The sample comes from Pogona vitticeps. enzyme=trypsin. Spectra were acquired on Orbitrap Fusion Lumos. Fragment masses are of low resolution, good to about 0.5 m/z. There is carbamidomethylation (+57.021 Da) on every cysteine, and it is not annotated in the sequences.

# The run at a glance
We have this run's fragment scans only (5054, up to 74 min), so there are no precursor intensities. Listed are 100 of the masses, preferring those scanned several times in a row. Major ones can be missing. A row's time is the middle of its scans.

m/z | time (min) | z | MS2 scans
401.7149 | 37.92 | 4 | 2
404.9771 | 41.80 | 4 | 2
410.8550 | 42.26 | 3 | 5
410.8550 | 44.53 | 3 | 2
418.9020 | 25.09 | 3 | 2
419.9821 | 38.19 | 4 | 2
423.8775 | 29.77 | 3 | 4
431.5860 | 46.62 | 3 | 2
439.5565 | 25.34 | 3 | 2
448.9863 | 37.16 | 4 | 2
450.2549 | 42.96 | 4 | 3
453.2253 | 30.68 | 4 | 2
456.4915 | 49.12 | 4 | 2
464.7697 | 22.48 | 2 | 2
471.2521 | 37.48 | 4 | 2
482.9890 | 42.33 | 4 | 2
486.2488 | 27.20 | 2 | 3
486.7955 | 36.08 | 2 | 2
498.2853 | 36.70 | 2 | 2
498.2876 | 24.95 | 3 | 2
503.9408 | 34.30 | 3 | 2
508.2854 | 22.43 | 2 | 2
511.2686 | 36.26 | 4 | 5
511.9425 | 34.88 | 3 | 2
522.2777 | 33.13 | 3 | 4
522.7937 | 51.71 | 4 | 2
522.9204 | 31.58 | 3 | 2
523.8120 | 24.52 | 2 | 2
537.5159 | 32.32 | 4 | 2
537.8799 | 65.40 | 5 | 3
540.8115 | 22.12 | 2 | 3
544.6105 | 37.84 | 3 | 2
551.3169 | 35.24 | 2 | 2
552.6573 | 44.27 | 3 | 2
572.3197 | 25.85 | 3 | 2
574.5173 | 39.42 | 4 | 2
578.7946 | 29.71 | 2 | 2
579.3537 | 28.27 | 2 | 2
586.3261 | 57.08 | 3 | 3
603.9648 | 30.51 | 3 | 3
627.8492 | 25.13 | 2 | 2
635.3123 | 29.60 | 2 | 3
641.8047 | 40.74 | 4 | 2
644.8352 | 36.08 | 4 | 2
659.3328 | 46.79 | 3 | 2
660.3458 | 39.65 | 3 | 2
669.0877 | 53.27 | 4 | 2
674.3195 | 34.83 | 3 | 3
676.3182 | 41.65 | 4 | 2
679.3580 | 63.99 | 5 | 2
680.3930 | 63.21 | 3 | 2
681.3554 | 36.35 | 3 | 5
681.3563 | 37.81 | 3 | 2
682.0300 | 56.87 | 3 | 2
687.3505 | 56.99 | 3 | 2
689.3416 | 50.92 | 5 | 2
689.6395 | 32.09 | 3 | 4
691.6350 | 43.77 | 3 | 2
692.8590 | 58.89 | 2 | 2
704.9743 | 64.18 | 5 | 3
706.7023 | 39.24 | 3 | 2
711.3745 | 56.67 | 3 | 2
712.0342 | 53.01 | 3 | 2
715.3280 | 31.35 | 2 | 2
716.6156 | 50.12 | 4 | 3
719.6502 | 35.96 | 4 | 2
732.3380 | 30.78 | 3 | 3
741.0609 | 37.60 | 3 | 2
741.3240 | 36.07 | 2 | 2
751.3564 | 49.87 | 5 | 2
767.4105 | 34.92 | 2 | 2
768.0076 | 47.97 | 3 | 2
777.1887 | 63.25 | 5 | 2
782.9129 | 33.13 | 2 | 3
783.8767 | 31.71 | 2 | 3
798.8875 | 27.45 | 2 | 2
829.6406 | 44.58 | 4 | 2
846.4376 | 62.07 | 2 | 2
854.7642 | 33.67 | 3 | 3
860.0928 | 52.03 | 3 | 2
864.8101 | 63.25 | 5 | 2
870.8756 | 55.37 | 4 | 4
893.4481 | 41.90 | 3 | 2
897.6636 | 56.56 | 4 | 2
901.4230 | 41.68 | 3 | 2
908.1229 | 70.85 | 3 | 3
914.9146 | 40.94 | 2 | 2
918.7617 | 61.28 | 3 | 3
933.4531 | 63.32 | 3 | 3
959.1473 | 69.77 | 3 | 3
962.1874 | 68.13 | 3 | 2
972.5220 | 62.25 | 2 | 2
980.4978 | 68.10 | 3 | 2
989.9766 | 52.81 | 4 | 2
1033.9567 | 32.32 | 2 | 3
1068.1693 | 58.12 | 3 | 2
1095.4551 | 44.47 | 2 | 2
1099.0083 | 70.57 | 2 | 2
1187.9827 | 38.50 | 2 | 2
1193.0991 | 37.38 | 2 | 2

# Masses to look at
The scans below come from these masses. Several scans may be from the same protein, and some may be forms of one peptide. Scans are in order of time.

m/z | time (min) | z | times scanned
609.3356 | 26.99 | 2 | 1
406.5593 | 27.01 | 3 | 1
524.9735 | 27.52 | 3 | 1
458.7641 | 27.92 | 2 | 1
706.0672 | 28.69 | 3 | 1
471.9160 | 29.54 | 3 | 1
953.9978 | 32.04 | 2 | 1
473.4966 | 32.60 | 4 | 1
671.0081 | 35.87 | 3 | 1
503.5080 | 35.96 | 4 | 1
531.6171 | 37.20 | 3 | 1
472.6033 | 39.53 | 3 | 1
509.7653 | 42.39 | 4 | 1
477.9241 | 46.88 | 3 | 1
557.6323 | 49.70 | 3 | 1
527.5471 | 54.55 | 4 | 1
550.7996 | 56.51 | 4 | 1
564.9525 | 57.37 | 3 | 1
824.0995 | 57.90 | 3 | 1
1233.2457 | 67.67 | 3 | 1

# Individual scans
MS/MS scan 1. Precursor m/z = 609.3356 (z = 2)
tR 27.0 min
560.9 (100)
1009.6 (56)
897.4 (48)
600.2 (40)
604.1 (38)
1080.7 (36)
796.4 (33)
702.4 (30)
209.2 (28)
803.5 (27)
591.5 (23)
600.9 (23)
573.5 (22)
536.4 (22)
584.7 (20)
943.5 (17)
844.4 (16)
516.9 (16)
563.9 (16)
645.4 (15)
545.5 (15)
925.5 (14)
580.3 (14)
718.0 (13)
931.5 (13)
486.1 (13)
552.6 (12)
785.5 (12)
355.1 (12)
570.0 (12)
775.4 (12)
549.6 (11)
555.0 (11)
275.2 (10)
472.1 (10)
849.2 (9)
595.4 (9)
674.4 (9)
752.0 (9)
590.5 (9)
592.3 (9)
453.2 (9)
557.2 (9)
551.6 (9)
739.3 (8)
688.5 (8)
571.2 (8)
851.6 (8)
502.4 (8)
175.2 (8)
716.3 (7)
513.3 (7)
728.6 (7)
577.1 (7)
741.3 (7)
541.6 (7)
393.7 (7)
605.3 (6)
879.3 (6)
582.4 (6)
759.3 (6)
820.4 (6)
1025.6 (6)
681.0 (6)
Peak labels: 275.2 is y2 | 502.4 is y4 | 573.5 is y5 | 688.5 is y6 | 851.6 is y7 | 1009.6 is y9 | 1080.7 is y10 | 209.2 is b2 | 645.4 is b6 | 716.3 is b7 | 844.4 is b8 | 943.5 is b9 | 536.4 is b10++ | 513.3 is b5-NH3 | 925.5 is b9-H2O | 600.2 is p-H2O++
Interpretation: HAGTYDAKVKK
Estimated probability: 99%

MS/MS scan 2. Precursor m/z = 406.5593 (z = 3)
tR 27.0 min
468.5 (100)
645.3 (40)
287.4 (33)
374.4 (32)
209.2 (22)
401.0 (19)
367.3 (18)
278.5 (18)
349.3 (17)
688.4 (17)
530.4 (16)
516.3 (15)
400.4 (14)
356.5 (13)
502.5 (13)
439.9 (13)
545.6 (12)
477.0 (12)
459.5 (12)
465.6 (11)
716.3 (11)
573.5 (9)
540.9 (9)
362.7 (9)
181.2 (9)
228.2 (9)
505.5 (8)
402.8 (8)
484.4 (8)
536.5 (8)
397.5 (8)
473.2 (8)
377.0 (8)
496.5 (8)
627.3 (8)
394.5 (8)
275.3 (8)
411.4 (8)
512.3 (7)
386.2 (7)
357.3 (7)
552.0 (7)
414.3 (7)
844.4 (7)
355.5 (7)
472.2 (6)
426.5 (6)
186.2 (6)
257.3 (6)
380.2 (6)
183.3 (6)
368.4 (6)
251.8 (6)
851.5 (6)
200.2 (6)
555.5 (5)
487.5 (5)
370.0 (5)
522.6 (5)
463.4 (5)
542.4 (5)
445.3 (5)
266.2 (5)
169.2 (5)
Same neutral mass as scan 1, at another charge and at about the same time. The peaks in common include that scan's b7, b8, b10++, y2, y4, y5, y6 and y7.
Peak labels: 275.3 is y2 | 374.4 is y3 | 502.5 is y4 | 251.8 is y4++ | 573.5 is y5 | 287.4 is y5++ | 688.4 is y6 | 851.5 is y7 | 426.5 is y7++ | 477.0 is y8++ | 505.5 is y9++ | 540.9 is y10++ | 209.2 is b2 | 266.2 is b3 | 367.3 is b4 | 530.4 is b5 | 645.3 is b6 | 716.3 is b7 | 844.4 is b8 | 472.2 is b9++ | 536.5 is b10++ | 484.4 is y4-H2O | 512.3 is b5-H2O | 627.3 is b6-H2O | 181.2 is a2 | 368.4 is b4 M+1
Interpretation: HAGTYDAKVKK
Estimated probability: 99%

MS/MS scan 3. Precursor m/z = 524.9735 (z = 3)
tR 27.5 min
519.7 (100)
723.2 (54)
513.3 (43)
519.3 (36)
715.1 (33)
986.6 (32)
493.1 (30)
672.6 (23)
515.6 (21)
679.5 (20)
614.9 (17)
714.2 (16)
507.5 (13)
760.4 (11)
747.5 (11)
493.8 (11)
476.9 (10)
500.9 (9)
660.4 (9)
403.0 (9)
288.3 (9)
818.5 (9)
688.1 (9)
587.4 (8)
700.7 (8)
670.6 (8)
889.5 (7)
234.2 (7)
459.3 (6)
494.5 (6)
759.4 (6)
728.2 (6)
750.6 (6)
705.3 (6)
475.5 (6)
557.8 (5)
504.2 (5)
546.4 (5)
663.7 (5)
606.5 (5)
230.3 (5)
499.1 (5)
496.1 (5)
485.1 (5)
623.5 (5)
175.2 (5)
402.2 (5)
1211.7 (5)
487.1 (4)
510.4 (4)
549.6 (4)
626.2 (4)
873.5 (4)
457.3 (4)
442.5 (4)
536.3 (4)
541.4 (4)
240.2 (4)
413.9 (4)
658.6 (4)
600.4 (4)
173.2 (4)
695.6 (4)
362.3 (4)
Peak labels: 234.2 is y2 | 362.3 is y3 | 475.5 is y4 | 546.4 is y5 | 660.4 is y6 | 747.5 is y7 | 818.5 is y8 | 889.5 is y9 | 986.6 is y10 | 493.8 is y10++ | 557.8 is y11++ | 672.6 is y13++ | 723.2 is y14++ | 459.3 is b4 | 587.4 is b5 | 413.9 is b8++ | 1211.7 is b12 | 606.5 is b12++ | 670.6 is b13++ | 714.2 is b14++ or y14-H2O++ | 519.3 is p-H2O+++
Interpretation: KTTQKPAASNALKSK
Estimated probability: 99%

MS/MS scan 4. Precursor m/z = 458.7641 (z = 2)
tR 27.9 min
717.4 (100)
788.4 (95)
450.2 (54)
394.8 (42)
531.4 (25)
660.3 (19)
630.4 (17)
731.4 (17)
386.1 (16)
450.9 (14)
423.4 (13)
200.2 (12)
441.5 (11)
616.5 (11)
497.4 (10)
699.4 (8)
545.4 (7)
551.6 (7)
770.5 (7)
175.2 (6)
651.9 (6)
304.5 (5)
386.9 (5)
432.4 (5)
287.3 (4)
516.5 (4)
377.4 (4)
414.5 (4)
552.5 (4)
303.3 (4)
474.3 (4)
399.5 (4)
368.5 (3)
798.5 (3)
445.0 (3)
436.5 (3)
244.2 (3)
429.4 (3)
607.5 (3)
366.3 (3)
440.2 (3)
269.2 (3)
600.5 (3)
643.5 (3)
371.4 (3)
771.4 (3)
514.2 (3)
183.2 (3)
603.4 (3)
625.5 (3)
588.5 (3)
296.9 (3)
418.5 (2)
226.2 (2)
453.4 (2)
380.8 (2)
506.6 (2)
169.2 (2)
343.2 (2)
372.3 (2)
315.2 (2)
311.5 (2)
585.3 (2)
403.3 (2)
Peak labels: 175.2 is y1 | 403.3 is y3 | 474.3 is y4 | 531.4 is y5 | 630.4 is y6 | 717.4 is y7 | 423.4 is y8++ | 200.2 is b2 | 287.3 is b3 | 699.4 is y7-H2O | 183.2 is b2-NH3 | 269.2 is b3-H2O | 497.4 is b6-NH3 | 450.2 is p-H2O++
Interpretation: AKSVGAVER
Estimated probability: 99%

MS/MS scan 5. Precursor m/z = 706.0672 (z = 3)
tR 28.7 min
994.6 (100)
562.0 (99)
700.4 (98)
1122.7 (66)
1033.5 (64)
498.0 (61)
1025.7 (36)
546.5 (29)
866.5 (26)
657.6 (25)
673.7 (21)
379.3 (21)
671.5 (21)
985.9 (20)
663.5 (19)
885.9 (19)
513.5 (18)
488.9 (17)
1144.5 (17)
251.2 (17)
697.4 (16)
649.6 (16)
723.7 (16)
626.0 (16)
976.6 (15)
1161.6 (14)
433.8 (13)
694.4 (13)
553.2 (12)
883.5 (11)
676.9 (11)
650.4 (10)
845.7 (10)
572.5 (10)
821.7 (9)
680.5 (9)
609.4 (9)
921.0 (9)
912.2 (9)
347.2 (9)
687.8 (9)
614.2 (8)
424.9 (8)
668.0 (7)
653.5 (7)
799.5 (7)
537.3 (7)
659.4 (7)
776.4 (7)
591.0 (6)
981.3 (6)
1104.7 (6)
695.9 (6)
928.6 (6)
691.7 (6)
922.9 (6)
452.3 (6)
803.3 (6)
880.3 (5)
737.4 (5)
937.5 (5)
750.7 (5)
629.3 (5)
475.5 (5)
Peak labels: 626.0 is y13++ | 845.7 is y17++ | 680.5 is b6 | 737.4 is b7 | 866.5 is b8 | 433.8 is b8++ | 921.0 is b19++ | 663.5 is b6-NH3 | 912.2 is b19-H2O++ | 700.4 is p-H2O+++
Interpretation: VLLTRPGEGGTGQPGPPLITR
Estimated probability: 85%

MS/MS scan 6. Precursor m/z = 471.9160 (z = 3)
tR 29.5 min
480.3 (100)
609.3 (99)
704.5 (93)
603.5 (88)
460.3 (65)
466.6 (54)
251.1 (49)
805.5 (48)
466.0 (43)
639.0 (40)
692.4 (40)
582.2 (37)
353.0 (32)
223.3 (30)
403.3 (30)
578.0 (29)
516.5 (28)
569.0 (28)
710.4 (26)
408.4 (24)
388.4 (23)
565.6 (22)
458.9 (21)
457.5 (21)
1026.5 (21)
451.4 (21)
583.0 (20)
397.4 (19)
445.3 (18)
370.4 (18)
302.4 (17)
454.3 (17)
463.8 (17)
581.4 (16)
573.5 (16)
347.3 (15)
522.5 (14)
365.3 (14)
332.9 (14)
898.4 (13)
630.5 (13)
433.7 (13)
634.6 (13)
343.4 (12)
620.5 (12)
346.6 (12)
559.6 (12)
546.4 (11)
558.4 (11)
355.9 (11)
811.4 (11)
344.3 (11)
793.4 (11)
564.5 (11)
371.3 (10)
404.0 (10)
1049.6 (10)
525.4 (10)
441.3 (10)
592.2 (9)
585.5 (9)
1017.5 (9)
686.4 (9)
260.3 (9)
Peak labels: 260.3 is y2 | 388.4 is y3 | 516.5 is y4 | 603.5 is y5 | 302.4 is y5++ | 704.5 is y6 | 353.0 is y6++ | 805.5 is y7 | 403.3 is y7++ | 1049.6 is y9 | 525.4 is y9++ | 582.2 is y10++ | 639.0 is y11++ | 251.1 is b2 | 365.3 is b3 | 480.3 is b4 | 609.3 is b5 | 710.4 is b6 | 355.9 is b6++ | 811.4 is b7 | 898.4 is b8 | 1026.5 is b9 | 578.0 is b10++ | 634.6 is b11++ | 585.5 is y5-H2O | 692.4 is b6-H2O | 793.4 is b7-H2O | 397.4 is b7-H2O++ | 569.0 is b10-H2O++ | 223.3 is a2 | 466.0 is p-H2O+++
Interpretation: HLNDETTSKQIK
Estimated probability: 99%

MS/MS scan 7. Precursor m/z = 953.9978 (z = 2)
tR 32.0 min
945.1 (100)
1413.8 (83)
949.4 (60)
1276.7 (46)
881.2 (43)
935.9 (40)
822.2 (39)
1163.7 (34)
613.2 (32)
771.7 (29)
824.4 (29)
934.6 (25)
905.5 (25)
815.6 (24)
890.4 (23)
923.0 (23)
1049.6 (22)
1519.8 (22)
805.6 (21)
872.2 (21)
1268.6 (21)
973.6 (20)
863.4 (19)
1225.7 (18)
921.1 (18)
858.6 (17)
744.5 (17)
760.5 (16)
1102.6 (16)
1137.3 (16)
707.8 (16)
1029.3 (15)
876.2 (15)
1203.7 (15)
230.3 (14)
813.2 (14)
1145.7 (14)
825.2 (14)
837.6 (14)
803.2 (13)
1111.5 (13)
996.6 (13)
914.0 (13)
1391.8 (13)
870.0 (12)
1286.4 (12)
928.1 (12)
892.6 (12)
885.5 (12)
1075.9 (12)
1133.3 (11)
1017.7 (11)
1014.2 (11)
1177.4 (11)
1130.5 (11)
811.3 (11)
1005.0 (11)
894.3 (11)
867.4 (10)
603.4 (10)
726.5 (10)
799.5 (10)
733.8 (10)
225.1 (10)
Compared with scan 6, the neutral mass is about 493.25 Da heavier. Recurring here: that scan's y5, y7 and y9. Shifted by that mass: scan 6's b2 to 744.5 (b6 here), b3 to 858.6 (b7 here), b4 to 973.6 (b8 here), b5 to 1102.6 (b9 here), b6 to 1203.7 (b10 here).
Peak labels: 603.4 is y5 | 805.6 is y7 | 934.6 is y8 | 1049.6 is y9 | 1163.7 is y10 | 1276.7 is y11 | 1413.8 is y12 | 771.7 is y13++ | 822.2 is y14++ | 744.5 is b6 | 858.6 is b7 | 973.6 is b8 | 1102.6 is b9 | 1203.7 is b10 | 1391.8 is b12 | 1519.8 is b13 | 760.5 is b13++ | 824.4 is b14++ | 881.2 is b15++ | 613.2 is b5-H2O | 726.5 is b6-H2O | 945.1 is p-H2O++
Interpretation: YTTKHLNDETTSKQIK
Estimated probability: 99%

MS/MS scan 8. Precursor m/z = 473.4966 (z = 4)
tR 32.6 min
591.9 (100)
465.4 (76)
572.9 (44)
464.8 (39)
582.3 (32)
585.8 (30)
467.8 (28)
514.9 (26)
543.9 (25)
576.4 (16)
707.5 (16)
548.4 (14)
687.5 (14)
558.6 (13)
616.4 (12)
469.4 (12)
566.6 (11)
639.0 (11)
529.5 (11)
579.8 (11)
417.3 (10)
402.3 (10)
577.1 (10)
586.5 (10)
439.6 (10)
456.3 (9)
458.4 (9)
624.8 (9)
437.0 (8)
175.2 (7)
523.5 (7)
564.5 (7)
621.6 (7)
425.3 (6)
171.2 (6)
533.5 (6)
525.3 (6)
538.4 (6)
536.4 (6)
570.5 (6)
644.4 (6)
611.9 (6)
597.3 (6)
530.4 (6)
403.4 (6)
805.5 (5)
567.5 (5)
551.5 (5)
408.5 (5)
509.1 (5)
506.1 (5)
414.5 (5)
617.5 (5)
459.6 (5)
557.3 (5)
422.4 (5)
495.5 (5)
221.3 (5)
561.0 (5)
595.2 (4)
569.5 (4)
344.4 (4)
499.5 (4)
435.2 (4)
Peak labels: 175.2 is y1 | 402.3 is y3 | 805.5 is y7 | 467.8 is y8++ | 525.3 is y9++ | 639.0 is y11++ | 707.5 is y12++ | 514.9 is y13+++ | 548.4 is y14+++ | 543.9 is b9++ | 597.3 is b5-H2O | 582.3 is y10++ or y15+++ | 469.4 is p-H2O++++
Interpretation: FTTKHLNDESTSKQVR
Estimated probability: 99%

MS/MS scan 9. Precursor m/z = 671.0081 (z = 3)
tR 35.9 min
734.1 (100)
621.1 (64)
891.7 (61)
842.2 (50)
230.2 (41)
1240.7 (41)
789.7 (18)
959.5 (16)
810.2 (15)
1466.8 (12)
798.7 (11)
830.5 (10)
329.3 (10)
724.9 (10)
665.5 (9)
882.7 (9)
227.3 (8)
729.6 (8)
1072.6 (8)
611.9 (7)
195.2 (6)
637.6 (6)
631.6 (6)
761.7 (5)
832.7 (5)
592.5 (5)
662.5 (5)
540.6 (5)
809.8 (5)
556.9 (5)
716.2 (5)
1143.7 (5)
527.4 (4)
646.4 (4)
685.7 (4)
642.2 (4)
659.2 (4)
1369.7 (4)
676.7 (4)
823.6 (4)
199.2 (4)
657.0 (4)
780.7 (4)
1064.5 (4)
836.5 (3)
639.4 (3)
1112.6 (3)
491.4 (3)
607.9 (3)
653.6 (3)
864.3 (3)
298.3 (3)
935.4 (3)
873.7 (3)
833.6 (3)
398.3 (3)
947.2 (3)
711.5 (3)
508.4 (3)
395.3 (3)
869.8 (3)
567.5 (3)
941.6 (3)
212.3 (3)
Peak labels: 491.4 is y4 | 592.5 is y5 | 729.6 is y6 | 830.5 is y7 | 959.5 is y8 | 1072.6 is y9 | 1143.7 is y10 | 1240.7 is y11 | 621.1 is y11++ | 1369.7 is y12 | 685.7 is y12++ | 1466.8 is y13 | 734.1 is y13++ | 798.7 is y14++ | 842.2 is y15++ | 891.7 is y16++ | 230.2 is b2 | 329.3 is b3 | 711.5 is y6-H2O | 941.6 is y8-H2O | 611.9 is y11-H2O++ | 724.9 is y13-H2O++ | 789.7 is y14-H2O++ | 882.7 is y16-H2O++ | 212.3 is b2-H2O | 398.3 is b4-H2O | 665.5 is p-H2O+++
Interpretation: TQVSEPEPAIETHTSTRK
Estimated probability: 99%

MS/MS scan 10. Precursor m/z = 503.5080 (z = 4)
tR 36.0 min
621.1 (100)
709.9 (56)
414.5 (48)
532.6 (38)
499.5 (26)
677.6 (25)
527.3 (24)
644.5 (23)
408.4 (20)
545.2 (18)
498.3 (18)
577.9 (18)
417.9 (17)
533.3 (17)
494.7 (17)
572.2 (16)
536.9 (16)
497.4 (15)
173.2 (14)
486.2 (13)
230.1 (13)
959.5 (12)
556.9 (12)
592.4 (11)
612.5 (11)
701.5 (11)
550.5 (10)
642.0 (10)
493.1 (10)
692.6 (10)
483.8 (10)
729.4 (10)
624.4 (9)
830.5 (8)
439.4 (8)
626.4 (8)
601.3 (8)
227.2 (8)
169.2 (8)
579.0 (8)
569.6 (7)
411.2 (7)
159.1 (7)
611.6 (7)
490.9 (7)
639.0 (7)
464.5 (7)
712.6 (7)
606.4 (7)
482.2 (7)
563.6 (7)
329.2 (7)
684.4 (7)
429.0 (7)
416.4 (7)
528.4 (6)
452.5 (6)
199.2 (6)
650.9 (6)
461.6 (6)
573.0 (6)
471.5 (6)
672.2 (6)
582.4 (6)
The same neutral mass as scan 9, at another charge and at about the same time. Recurring here: that scan's b2, b3, y5, y6, y7, y8 and y11++.
Peak labels: 592.4 is y5 | 729.4 is y6 | 830.5 is y7 | 959.5 is y8 | 536.9 is y9++ | 572.2 is y10++ | 621.1 is y11++ | 414.5 is y11+++ | 532.6 is y14+++ | 230.1 is b2 | 329.2 is b3 | 545.2 is b5 | 642.0 is b12++ | 709.9 is b13++ | 624.4 is b6-H2O | 582.4 is b11-H2O++ | 701.5 is b13-H2O++
Interpretation: TQVSEPEPAIETHTSTRK
Estimated probability: 99%

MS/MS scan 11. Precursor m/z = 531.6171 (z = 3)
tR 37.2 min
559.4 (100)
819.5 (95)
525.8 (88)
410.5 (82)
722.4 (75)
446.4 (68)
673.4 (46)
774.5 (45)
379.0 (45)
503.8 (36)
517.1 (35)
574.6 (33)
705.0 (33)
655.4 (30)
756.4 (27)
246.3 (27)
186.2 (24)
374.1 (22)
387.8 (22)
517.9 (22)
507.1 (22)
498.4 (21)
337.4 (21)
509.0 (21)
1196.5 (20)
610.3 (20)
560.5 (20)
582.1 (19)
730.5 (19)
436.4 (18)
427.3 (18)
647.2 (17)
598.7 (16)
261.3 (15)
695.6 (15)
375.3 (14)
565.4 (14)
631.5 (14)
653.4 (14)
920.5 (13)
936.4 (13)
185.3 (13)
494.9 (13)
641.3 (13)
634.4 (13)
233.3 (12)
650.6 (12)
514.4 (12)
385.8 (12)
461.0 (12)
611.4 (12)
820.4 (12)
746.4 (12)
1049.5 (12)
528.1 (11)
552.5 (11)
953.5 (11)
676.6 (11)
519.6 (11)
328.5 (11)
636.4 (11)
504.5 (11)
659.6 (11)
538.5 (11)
Peak labels: 246.3 is y2 | 375.3 is y3 | 446.4 is y4 | 559.4 is y5 | 722.4 is y6 | 819.5 is y7 | 410.5 is y7++ | 920.5 is y8 | 461.0 is y8++ | 673.4 is b6 | 337.4 is b6++ | 774.5 is b7 | 387.8 is b7++ | 436.4 is b8++ | 574.6 is b10++ | 655.4 is b6-H2O | 756.4 is b7-H2O | 427.3 is b8-H2O++ | 565.4 is b10-H2O++ | 525.8 is p-H2O+++ | 560.5 is y5 M+1 | 820.4 is y7 M+1
Interpretation: VRSKSDTPYLAEAR
Estimated probability: 99%

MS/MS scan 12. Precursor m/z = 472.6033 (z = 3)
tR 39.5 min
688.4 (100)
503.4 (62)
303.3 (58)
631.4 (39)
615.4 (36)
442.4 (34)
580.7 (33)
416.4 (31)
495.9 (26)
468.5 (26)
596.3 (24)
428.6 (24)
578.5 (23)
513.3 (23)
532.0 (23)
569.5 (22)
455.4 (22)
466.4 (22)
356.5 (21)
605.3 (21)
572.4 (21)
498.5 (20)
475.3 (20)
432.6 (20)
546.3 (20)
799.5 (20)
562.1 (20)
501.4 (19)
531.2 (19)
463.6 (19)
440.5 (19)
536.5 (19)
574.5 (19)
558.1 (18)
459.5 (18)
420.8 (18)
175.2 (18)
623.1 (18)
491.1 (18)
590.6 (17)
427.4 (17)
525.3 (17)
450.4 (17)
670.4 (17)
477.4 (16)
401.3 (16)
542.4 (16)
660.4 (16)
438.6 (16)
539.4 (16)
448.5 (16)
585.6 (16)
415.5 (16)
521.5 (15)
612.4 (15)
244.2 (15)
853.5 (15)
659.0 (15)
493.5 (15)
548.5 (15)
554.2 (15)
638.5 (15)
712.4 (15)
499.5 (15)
Peak labels: 175.2 is y1 | 303.3 is y3 | 416.4 is y4 | 503.4 is y5 | 574.5 is y6 | 631.4 is y7 | 688.4 is y8 | 401.3 is y9++ | 615.4 is b6
Interpretation: LKQSSALGGASLGAR
Estimated probability: 99%

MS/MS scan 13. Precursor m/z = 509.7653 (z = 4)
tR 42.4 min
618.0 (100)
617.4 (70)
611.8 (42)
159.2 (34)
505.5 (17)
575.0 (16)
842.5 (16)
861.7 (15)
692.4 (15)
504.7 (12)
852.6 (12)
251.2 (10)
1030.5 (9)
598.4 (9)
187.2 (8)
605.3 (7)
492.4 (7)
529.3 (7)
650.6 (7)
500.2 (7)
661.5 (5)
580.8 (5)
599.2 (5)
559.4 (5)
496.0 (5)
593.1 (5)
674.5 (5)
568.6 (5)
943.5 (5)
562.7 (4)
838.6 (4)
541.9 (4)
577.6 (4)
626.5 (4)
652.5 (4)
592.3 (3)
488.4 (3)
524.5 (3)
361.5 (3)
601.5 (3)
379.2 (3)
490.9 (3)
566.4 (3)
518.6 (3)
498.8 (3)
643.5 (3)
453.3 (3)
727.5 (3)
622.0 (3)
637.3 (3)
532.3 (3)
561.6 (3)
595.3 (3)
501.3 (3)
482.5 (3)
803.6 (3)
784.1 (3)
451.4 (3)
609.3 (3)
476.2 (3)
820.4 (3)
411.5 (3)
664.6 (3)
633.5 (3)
Peak labels: 529.3 is y5 | 692.4 is y6 | 820.4 is y7 | 504.7 is y9++ | 861.7 is y15++ | 575.0 is y15+++ | 598.4 is y16+++ | 617.4 is y17+++ | 187.2 is b2 | 674.5 is y6-H2O | 852.6 is y15-H2O++ | 159.2 is a2 | 611.8 is y17-H2O+++ or y17-NH3+++
Interpretation: SVGAVERLTDTSKYTGSHK
Estimated probability: 99%

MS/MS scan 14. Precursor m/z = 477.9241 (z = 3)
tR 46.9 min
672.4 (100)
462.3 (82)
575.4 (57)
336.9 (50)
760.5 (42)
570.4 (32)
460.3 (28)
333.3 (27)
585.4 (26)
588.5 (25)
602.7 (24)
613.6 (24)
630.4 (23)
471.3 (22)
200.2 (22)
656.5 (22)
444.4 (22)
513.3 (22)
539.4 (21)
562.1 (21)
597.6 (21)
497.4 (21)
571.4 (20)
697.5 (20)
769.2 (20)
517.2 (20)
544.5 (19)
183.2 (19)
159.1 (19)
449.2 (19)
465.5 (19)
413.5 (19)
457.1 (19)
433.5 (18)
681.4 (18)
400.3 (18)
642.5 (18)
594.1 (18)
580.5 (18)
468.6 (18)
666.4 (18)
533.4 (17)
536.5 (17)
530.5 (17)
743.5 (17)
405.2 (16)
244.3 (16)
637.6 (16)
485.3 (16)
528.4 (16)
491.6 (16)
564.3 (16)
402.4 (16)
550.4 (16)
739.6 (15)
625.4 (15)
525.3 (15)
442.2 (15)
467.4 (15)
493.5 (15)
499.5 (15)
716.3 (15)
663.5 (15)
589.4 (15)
Peak labels: 333.3 is y3 | 462.3 is y4 | 575.4 is y5 | 672.4 is y6 | 336.9 is y6++ | 465.5 is y8++ | 760.5 is b6 | 550.4 is b9++ | 485.3 is b4-H2O | 200.2 is a2
Interpretation: NLKFQEPLETGR
Estimated probability: 99%

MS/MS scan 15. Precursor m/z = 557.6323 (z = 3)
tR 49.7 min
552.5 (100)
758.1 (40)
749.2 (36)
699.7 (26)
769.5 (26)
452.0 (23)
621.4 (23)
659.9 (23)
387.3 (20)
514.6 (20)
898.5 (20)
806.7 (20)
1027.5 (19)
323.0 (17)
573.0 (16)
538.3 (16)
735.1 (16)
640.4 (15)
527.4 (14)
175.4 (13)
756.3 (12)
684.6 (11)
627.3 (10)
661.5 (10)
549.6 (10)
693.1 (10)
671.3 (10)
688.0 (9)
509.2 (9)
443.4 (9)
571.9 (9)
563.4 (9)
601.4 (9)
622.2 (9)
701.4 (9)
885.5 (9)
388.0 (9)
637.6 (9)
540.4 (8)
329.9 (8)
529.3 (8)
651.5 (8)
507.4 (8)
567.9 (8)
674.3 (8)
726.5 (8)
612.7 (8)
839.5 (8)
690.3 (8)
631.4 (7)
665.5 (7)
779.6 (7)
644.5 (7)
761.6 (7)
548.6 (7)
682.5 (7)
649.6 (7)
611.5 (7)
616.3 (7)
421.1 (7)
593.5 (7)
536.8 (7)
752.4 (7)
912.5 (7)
Peak labels: 644.5 is y5 | 323.0 is y5++ | 387.3 is y6++ | 452.0 is y7++ | 573.0 is y9++ | 637.6 is y10++ | 701.4 is y11++ | 758.1 is y12++ | 527.4 is b4 | 640.4 is b5 | 769.5 is b6 | 898.5 is b7 | 1027.5 is b8 | 514.6 is b8++ | 684.6 is b11++ | 749.2 is b12++ | 885.5 is y7-NH3 | 507.4 is y8-H2O++
Interpretation: RIQELEEELARER
Estimated probability: 99%

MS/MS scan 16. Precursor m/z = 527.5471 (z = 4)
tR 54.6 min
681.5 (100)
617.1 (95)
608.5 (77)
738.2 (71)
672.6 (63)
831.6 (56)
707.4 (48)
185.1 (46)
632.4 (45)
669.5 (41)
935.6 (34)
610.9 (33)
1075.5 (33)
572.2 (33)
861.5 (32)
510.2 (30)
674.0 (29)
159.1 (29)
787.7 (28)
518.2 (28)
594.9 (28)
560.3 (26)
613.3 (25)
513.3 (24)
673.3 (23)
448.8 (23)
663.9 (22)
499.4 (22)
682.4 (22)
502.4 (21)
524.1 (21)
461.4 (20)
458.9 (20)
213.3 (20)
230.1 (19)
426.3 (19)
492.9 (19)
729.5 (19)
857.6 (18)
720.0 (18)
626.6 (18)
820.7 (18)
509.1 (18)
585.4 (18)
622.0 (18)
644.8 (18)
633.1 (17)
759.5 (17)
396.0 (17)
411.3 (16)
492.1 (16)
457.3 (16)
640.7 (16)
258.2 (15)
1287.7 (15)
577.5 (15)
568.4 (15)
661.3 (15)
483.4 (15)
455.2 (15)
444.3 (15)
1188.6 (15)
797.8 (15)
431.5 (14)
Peak labels: 461.4 is y4 | 608.5 is y5 | 707.4 is y6 | 820.7 is y7 | 935.6 is y8 | 518.2 is y9++ | 720.0 is y13++ | 632.4 is y18+++ | 213.3 is b2 | 513.3 is b5 | 857.6 is b9 | 1287.7 is b13 | 444.3 is y4-NH3 | 185.1 is a2 | 669.5 is b7 or y12++
Interpretation: VIDGKGVTSTDVDIVFSKVK
Estimated probability: 99%

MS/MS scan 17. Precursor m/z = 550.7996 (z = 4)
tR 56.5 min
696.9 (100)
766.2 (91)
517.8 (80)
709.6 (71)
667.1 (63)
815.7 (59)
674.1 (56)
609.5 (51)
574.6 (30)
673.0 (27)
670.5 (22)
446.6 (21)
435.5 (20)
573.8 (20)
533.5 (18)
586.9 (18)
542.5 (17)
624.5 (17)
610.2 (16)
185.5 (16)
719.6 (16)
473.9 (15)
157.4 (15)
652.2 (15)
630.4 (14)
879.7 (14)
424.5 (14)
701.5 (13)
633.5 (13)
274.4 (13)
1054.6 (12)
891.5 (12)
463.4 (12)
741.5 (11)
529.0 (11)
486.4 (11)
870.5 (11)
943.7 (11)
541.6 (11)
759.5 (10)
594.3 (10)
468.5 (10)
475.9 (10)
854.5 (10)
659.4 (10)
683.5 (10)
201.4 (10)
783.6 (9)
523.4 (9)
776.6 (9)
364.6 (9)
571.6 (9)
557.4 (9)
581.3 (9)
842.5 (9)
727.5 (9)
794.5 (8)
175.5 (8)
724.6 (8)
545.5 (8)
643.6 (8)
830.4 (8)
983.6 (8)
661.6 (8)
Peak labels: 175.5 is y1 | 274.4 is y2 | 719.6 is y5 | 424.5 is y7++ | 517.8 is y9++ | 609.5 is y11++ | 674.1 is y12++ | 709.6 is y13++ | 766.2 is y14++ | 815.7 is y15++ | 879.7 is y16++ | 185.5 is b2 | 571.6 is b5 | 670.5 is b6 | 783.6 is b7 | 854.5 is b8 | 983.6 is b9 | 741.5 is b15++ | 545.5 is y4-H2O | 830.4 is y7-NH3 | 157.4 is a2 or y1-H2O
Interpretation: LAEEKVLAEAISVGARCEVR
Estimated probability: 99%

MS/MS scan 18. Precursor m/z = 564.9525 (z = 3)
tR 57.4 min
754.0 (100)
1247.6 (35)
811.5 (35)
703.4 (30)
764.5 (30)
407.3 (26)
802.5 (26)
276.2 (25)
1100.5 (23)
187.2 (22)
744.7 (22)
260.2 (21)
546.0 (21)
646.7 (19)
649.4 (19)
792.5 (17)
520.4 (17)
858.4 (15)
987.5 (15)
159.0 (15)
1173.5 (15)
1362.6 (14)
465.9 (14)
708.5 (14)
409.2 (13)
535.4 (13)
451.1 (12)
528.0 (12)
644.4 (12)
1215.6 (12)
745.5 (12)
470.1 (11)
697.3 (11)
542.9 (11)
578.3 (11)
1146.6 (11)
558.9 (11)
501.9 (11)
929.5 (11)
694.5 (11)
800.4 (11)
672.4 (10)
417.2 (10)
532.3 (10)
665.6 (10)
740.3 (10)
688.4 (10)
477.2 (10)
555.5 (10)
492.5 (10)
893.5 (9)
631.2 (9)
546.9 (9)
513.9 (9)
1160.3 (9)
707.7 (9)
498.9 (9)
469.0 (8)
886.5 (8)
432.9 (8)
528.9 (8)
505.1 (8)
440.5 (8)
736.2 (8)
Peak labels: 260.2 is y2 | 407.3 is y3 | 520.4 is y4 | 649.4 is y5 | 764.5 is y6 | 893.5 is y7 | 646.7 is y10++ | 703.4 is y11++ | 754.0 is y12++ | 811.5 is y13++ | 187.2 is b2 | 672.4 is b6 | 800.4 is b7 | 929.5 is b8 | 1173.5 is b10 | 694.5 is y11-H2O++ | 802.5 is y13-H2O++ | 513.9 is b9-H2O++ | 578.3 is b10-H2O++ | 708.5 is b12-H2O++ | 159.0 is a2
Interpretation: ADTLRDQEDEIFKL
Estimated probability: 99%

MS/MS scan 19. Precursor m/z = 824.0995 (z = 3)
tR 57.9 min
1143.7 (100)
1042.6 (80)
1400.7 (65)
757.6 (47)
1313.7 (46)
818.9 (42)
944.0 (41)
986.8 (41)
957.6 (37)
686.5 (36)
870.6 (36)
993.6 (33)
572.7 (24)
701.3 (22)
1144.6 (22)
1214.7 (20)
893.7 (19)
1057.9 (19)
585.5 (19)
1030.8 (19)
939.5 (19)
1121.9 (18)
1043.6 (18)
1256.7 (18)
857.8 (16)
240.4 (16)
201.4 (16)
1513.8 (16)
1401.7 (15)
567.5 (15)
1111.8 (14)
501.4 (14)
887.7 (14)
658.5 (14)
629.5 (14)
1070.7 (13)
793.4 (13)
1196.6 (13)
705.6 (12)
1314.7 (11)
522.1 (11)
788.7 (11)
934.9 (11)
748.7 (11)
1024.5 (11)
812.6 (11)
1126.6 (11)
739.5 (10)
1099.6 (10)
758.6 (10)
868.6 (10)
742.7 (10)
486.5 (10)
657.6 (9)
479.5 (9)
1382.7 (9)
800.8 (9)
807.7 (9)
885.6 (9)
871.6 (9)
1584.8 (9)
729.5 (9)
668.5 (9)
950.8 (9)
Peak labels: 501.4 is y3 | 629.5 is y4 | 870.6 is y7 | 1042.6 is y9 | 522.1 is y9++ | 1143.7 is y10 | 1256.7 is y11 | 1313.7 is y12 | 1400.7 is y13 | 701.3 is y13++ | 1513.8 is y14 | 1584.8 is y15 | 793.4 is y15++ | 944.0 is y18++ | 1121.9 is y21++ | 486.5 is b4 | 585.5 is b5 | 957.6 is b9 | 479.5 is b9++ | 1070.7 is b10 | 1214.7 is b12 | 800.8 is b16++ | 1024.5 is y9-H2O | 1126.6 is y10-NH3 | 567.5 is b5-H2O | 868.6 is b8-H2O | 939.5 is b9-H2O | 1196.6 is b12-H2O | 658.5 is a6 | 729.5 is a7 | 657.6 is y12++ or b20+++ | 668.5 is b6-H2O or y5-H2O | 686.5 is y5 or b6 | 739.5 is b7-H2O or y6-H2O | 857.8 is y16++ or b17++ | 871.6 is y7 M+1 | 1043.6 is y9 M+1 | 1144.6 is y10 M+1 | 1314.7 is y12 M+1 | 1401.7 is y13 M+1
Interpretation: EVEKVTAEALSGLTGDLAGKYYR
Estimated probability: 99%

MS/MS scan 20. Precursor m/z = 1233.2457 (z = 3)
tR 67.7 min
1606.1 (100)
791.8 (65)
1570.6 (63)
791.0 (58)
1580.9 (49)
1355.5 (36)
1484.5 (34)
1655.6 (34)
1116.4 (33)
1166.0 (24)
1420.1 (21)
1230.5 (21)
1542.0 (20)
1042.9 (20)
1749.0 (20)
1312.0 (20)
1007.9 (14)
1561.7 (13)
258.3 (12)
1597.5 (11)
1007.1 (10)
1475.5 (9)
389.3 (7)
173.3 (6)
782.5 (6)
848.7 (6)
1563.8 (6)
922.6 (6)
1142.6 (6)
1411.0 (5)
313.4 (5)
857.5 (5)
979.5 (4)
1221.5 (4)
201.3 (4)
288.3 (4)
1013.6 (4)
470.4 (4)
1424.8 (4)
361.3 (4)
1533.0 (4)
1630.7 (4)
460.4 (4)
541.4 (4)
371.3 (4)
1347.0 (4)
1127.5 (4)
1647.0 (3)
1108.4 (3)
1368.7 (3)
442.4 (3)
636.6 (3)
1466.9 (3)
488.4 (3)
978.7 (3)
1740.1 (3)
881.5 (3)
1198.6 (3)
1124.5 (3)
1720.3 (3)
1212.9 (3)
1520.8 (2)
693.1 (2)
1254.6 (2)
Peak labels: 857.5 is y7 | 1013.6 is y8 | 1142.6 is y9 | 636.6 is y10++ | 693.1 is y11++ | 1580.9 is y13 | 791.0 is y13++ | 848.7 is y14++ | 978.7 is y16++ | 1007.1 is y17++ | 1042.9 is y18++ | 1116.4 is y19++ | 1166.0 is y20++ | 1230.5 is y21++ | 1312.0 is y22++ | 1355.5 is y23++ | 1420.1 is y24++ | 1484.5 is y25++ | 1542.0 is y26++ | 1570.6 is y27++ | 1606.1 is y28++ | 1655.6 is y29++ | 201.3 is b2 | 258.3 is b3 | 389.3 is b4 | 488.4 is b5 | 1368.7 is b13 | 1254.6 is y10-NH3 | 1466.9 is y12-NH3 | 1563.8 is y13-NH3 | 1475.5 is y25-H2O++ | 371.3 is b4-H2O | 470.4 is b5-H2O | 541.4 is b6-H2O | 173.3 is a2 | 460.4 is a5 | 1561.7 is y27-H2O++ or y27-NH3++
Interpretation: TVGMVAGDEESYEVFAGLFDPVIEERHNGYNPR
Estimated probability: 99%

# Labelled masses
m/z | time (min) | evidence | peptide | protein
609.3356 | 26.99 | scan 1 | HAGTYDAKVKK | TPPP3
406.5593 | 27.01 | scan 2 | HAGTYDAKVKK | TPPP3
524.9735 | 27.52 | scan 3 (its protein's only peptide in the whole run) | KTTQKPAASNALKSK | AHSA1 (rests on one peptide)
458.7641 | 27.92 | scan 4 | AKSVGAVER | TPPP3
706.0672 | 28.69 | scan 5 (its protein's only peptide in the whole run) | VLLTRPGEGGTGQPGPPLITR | PTPRK (rests on one peptide)
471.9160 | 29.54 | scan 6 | HLNDETTSKQIK | CYRIB
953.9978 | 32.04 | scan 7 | YTTKHLNDETTSKQIK | CYRIB
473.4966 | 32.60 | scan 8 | FTTKHLNDESTSKQVR | a variant or close relative of CYRIB
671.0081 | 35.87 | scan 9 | TQVSEPEPAIETHTSTRK | PRPH
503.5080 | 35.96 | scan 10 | TQVSEPEPAIETHTSTRK | PRPH
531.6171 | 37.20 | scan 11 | VRSKSDTPYLAEAR | PHACTR1
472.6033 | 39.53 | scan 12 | LKQSSALGGASLGAR | NAGK
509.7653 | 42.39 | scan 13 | SVGAVERLTDTSKYTGSHK | TPPP3
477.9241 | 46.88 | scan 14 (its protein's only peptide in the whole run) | NLKFQEPLETGR | VPS37C (rests on one peptide)
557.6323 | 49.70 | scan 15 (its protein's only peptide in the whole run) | RIQELEEELARER | UBA5 (rests on one peptide)
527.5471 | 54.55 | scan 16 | VIDGKGVTSTDVDIVFSKVK | TPPP3
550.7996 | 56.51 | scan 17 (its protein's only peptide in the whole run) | LAEEKVLAEAISVGARCEVR | TBCB (rests on one peptide)
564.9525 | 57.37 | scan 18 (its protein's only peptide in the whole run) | ADTLRDQEDEIFKL | LYSMD1 (rests on one peptide)
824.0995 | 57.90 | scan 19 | EVEKVTAEALSGLTGDLAGKYYR | CKMT1A
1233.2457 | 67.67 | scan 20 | TVGMVAGDEESYEVFAGLFDPVIEERHNGYNPR | CKMT1A

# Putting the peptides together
- Scans 1, 2, 4, 13 and 16: 4 peptides of Tubulin polymerization-promoting protein family member 3 (TPPP3, A0ABM5ETQ8). These scans cover residues 44-63, 130-150 and 180-190 of its 190 residues.
- Scans 6, 7 and 8: 3 peptides of CYFIP-related Rac1 interactor B (CYRIB, A0A6J0V2E6) or of its close relatives.
- Scans 19 and 20: 2 peptides of Creatine kinase U-type, mitochondrial (CKMT1A, A0ABM5EZ09). These scans cover residues 105-137 and 187-209 of its 418 residues.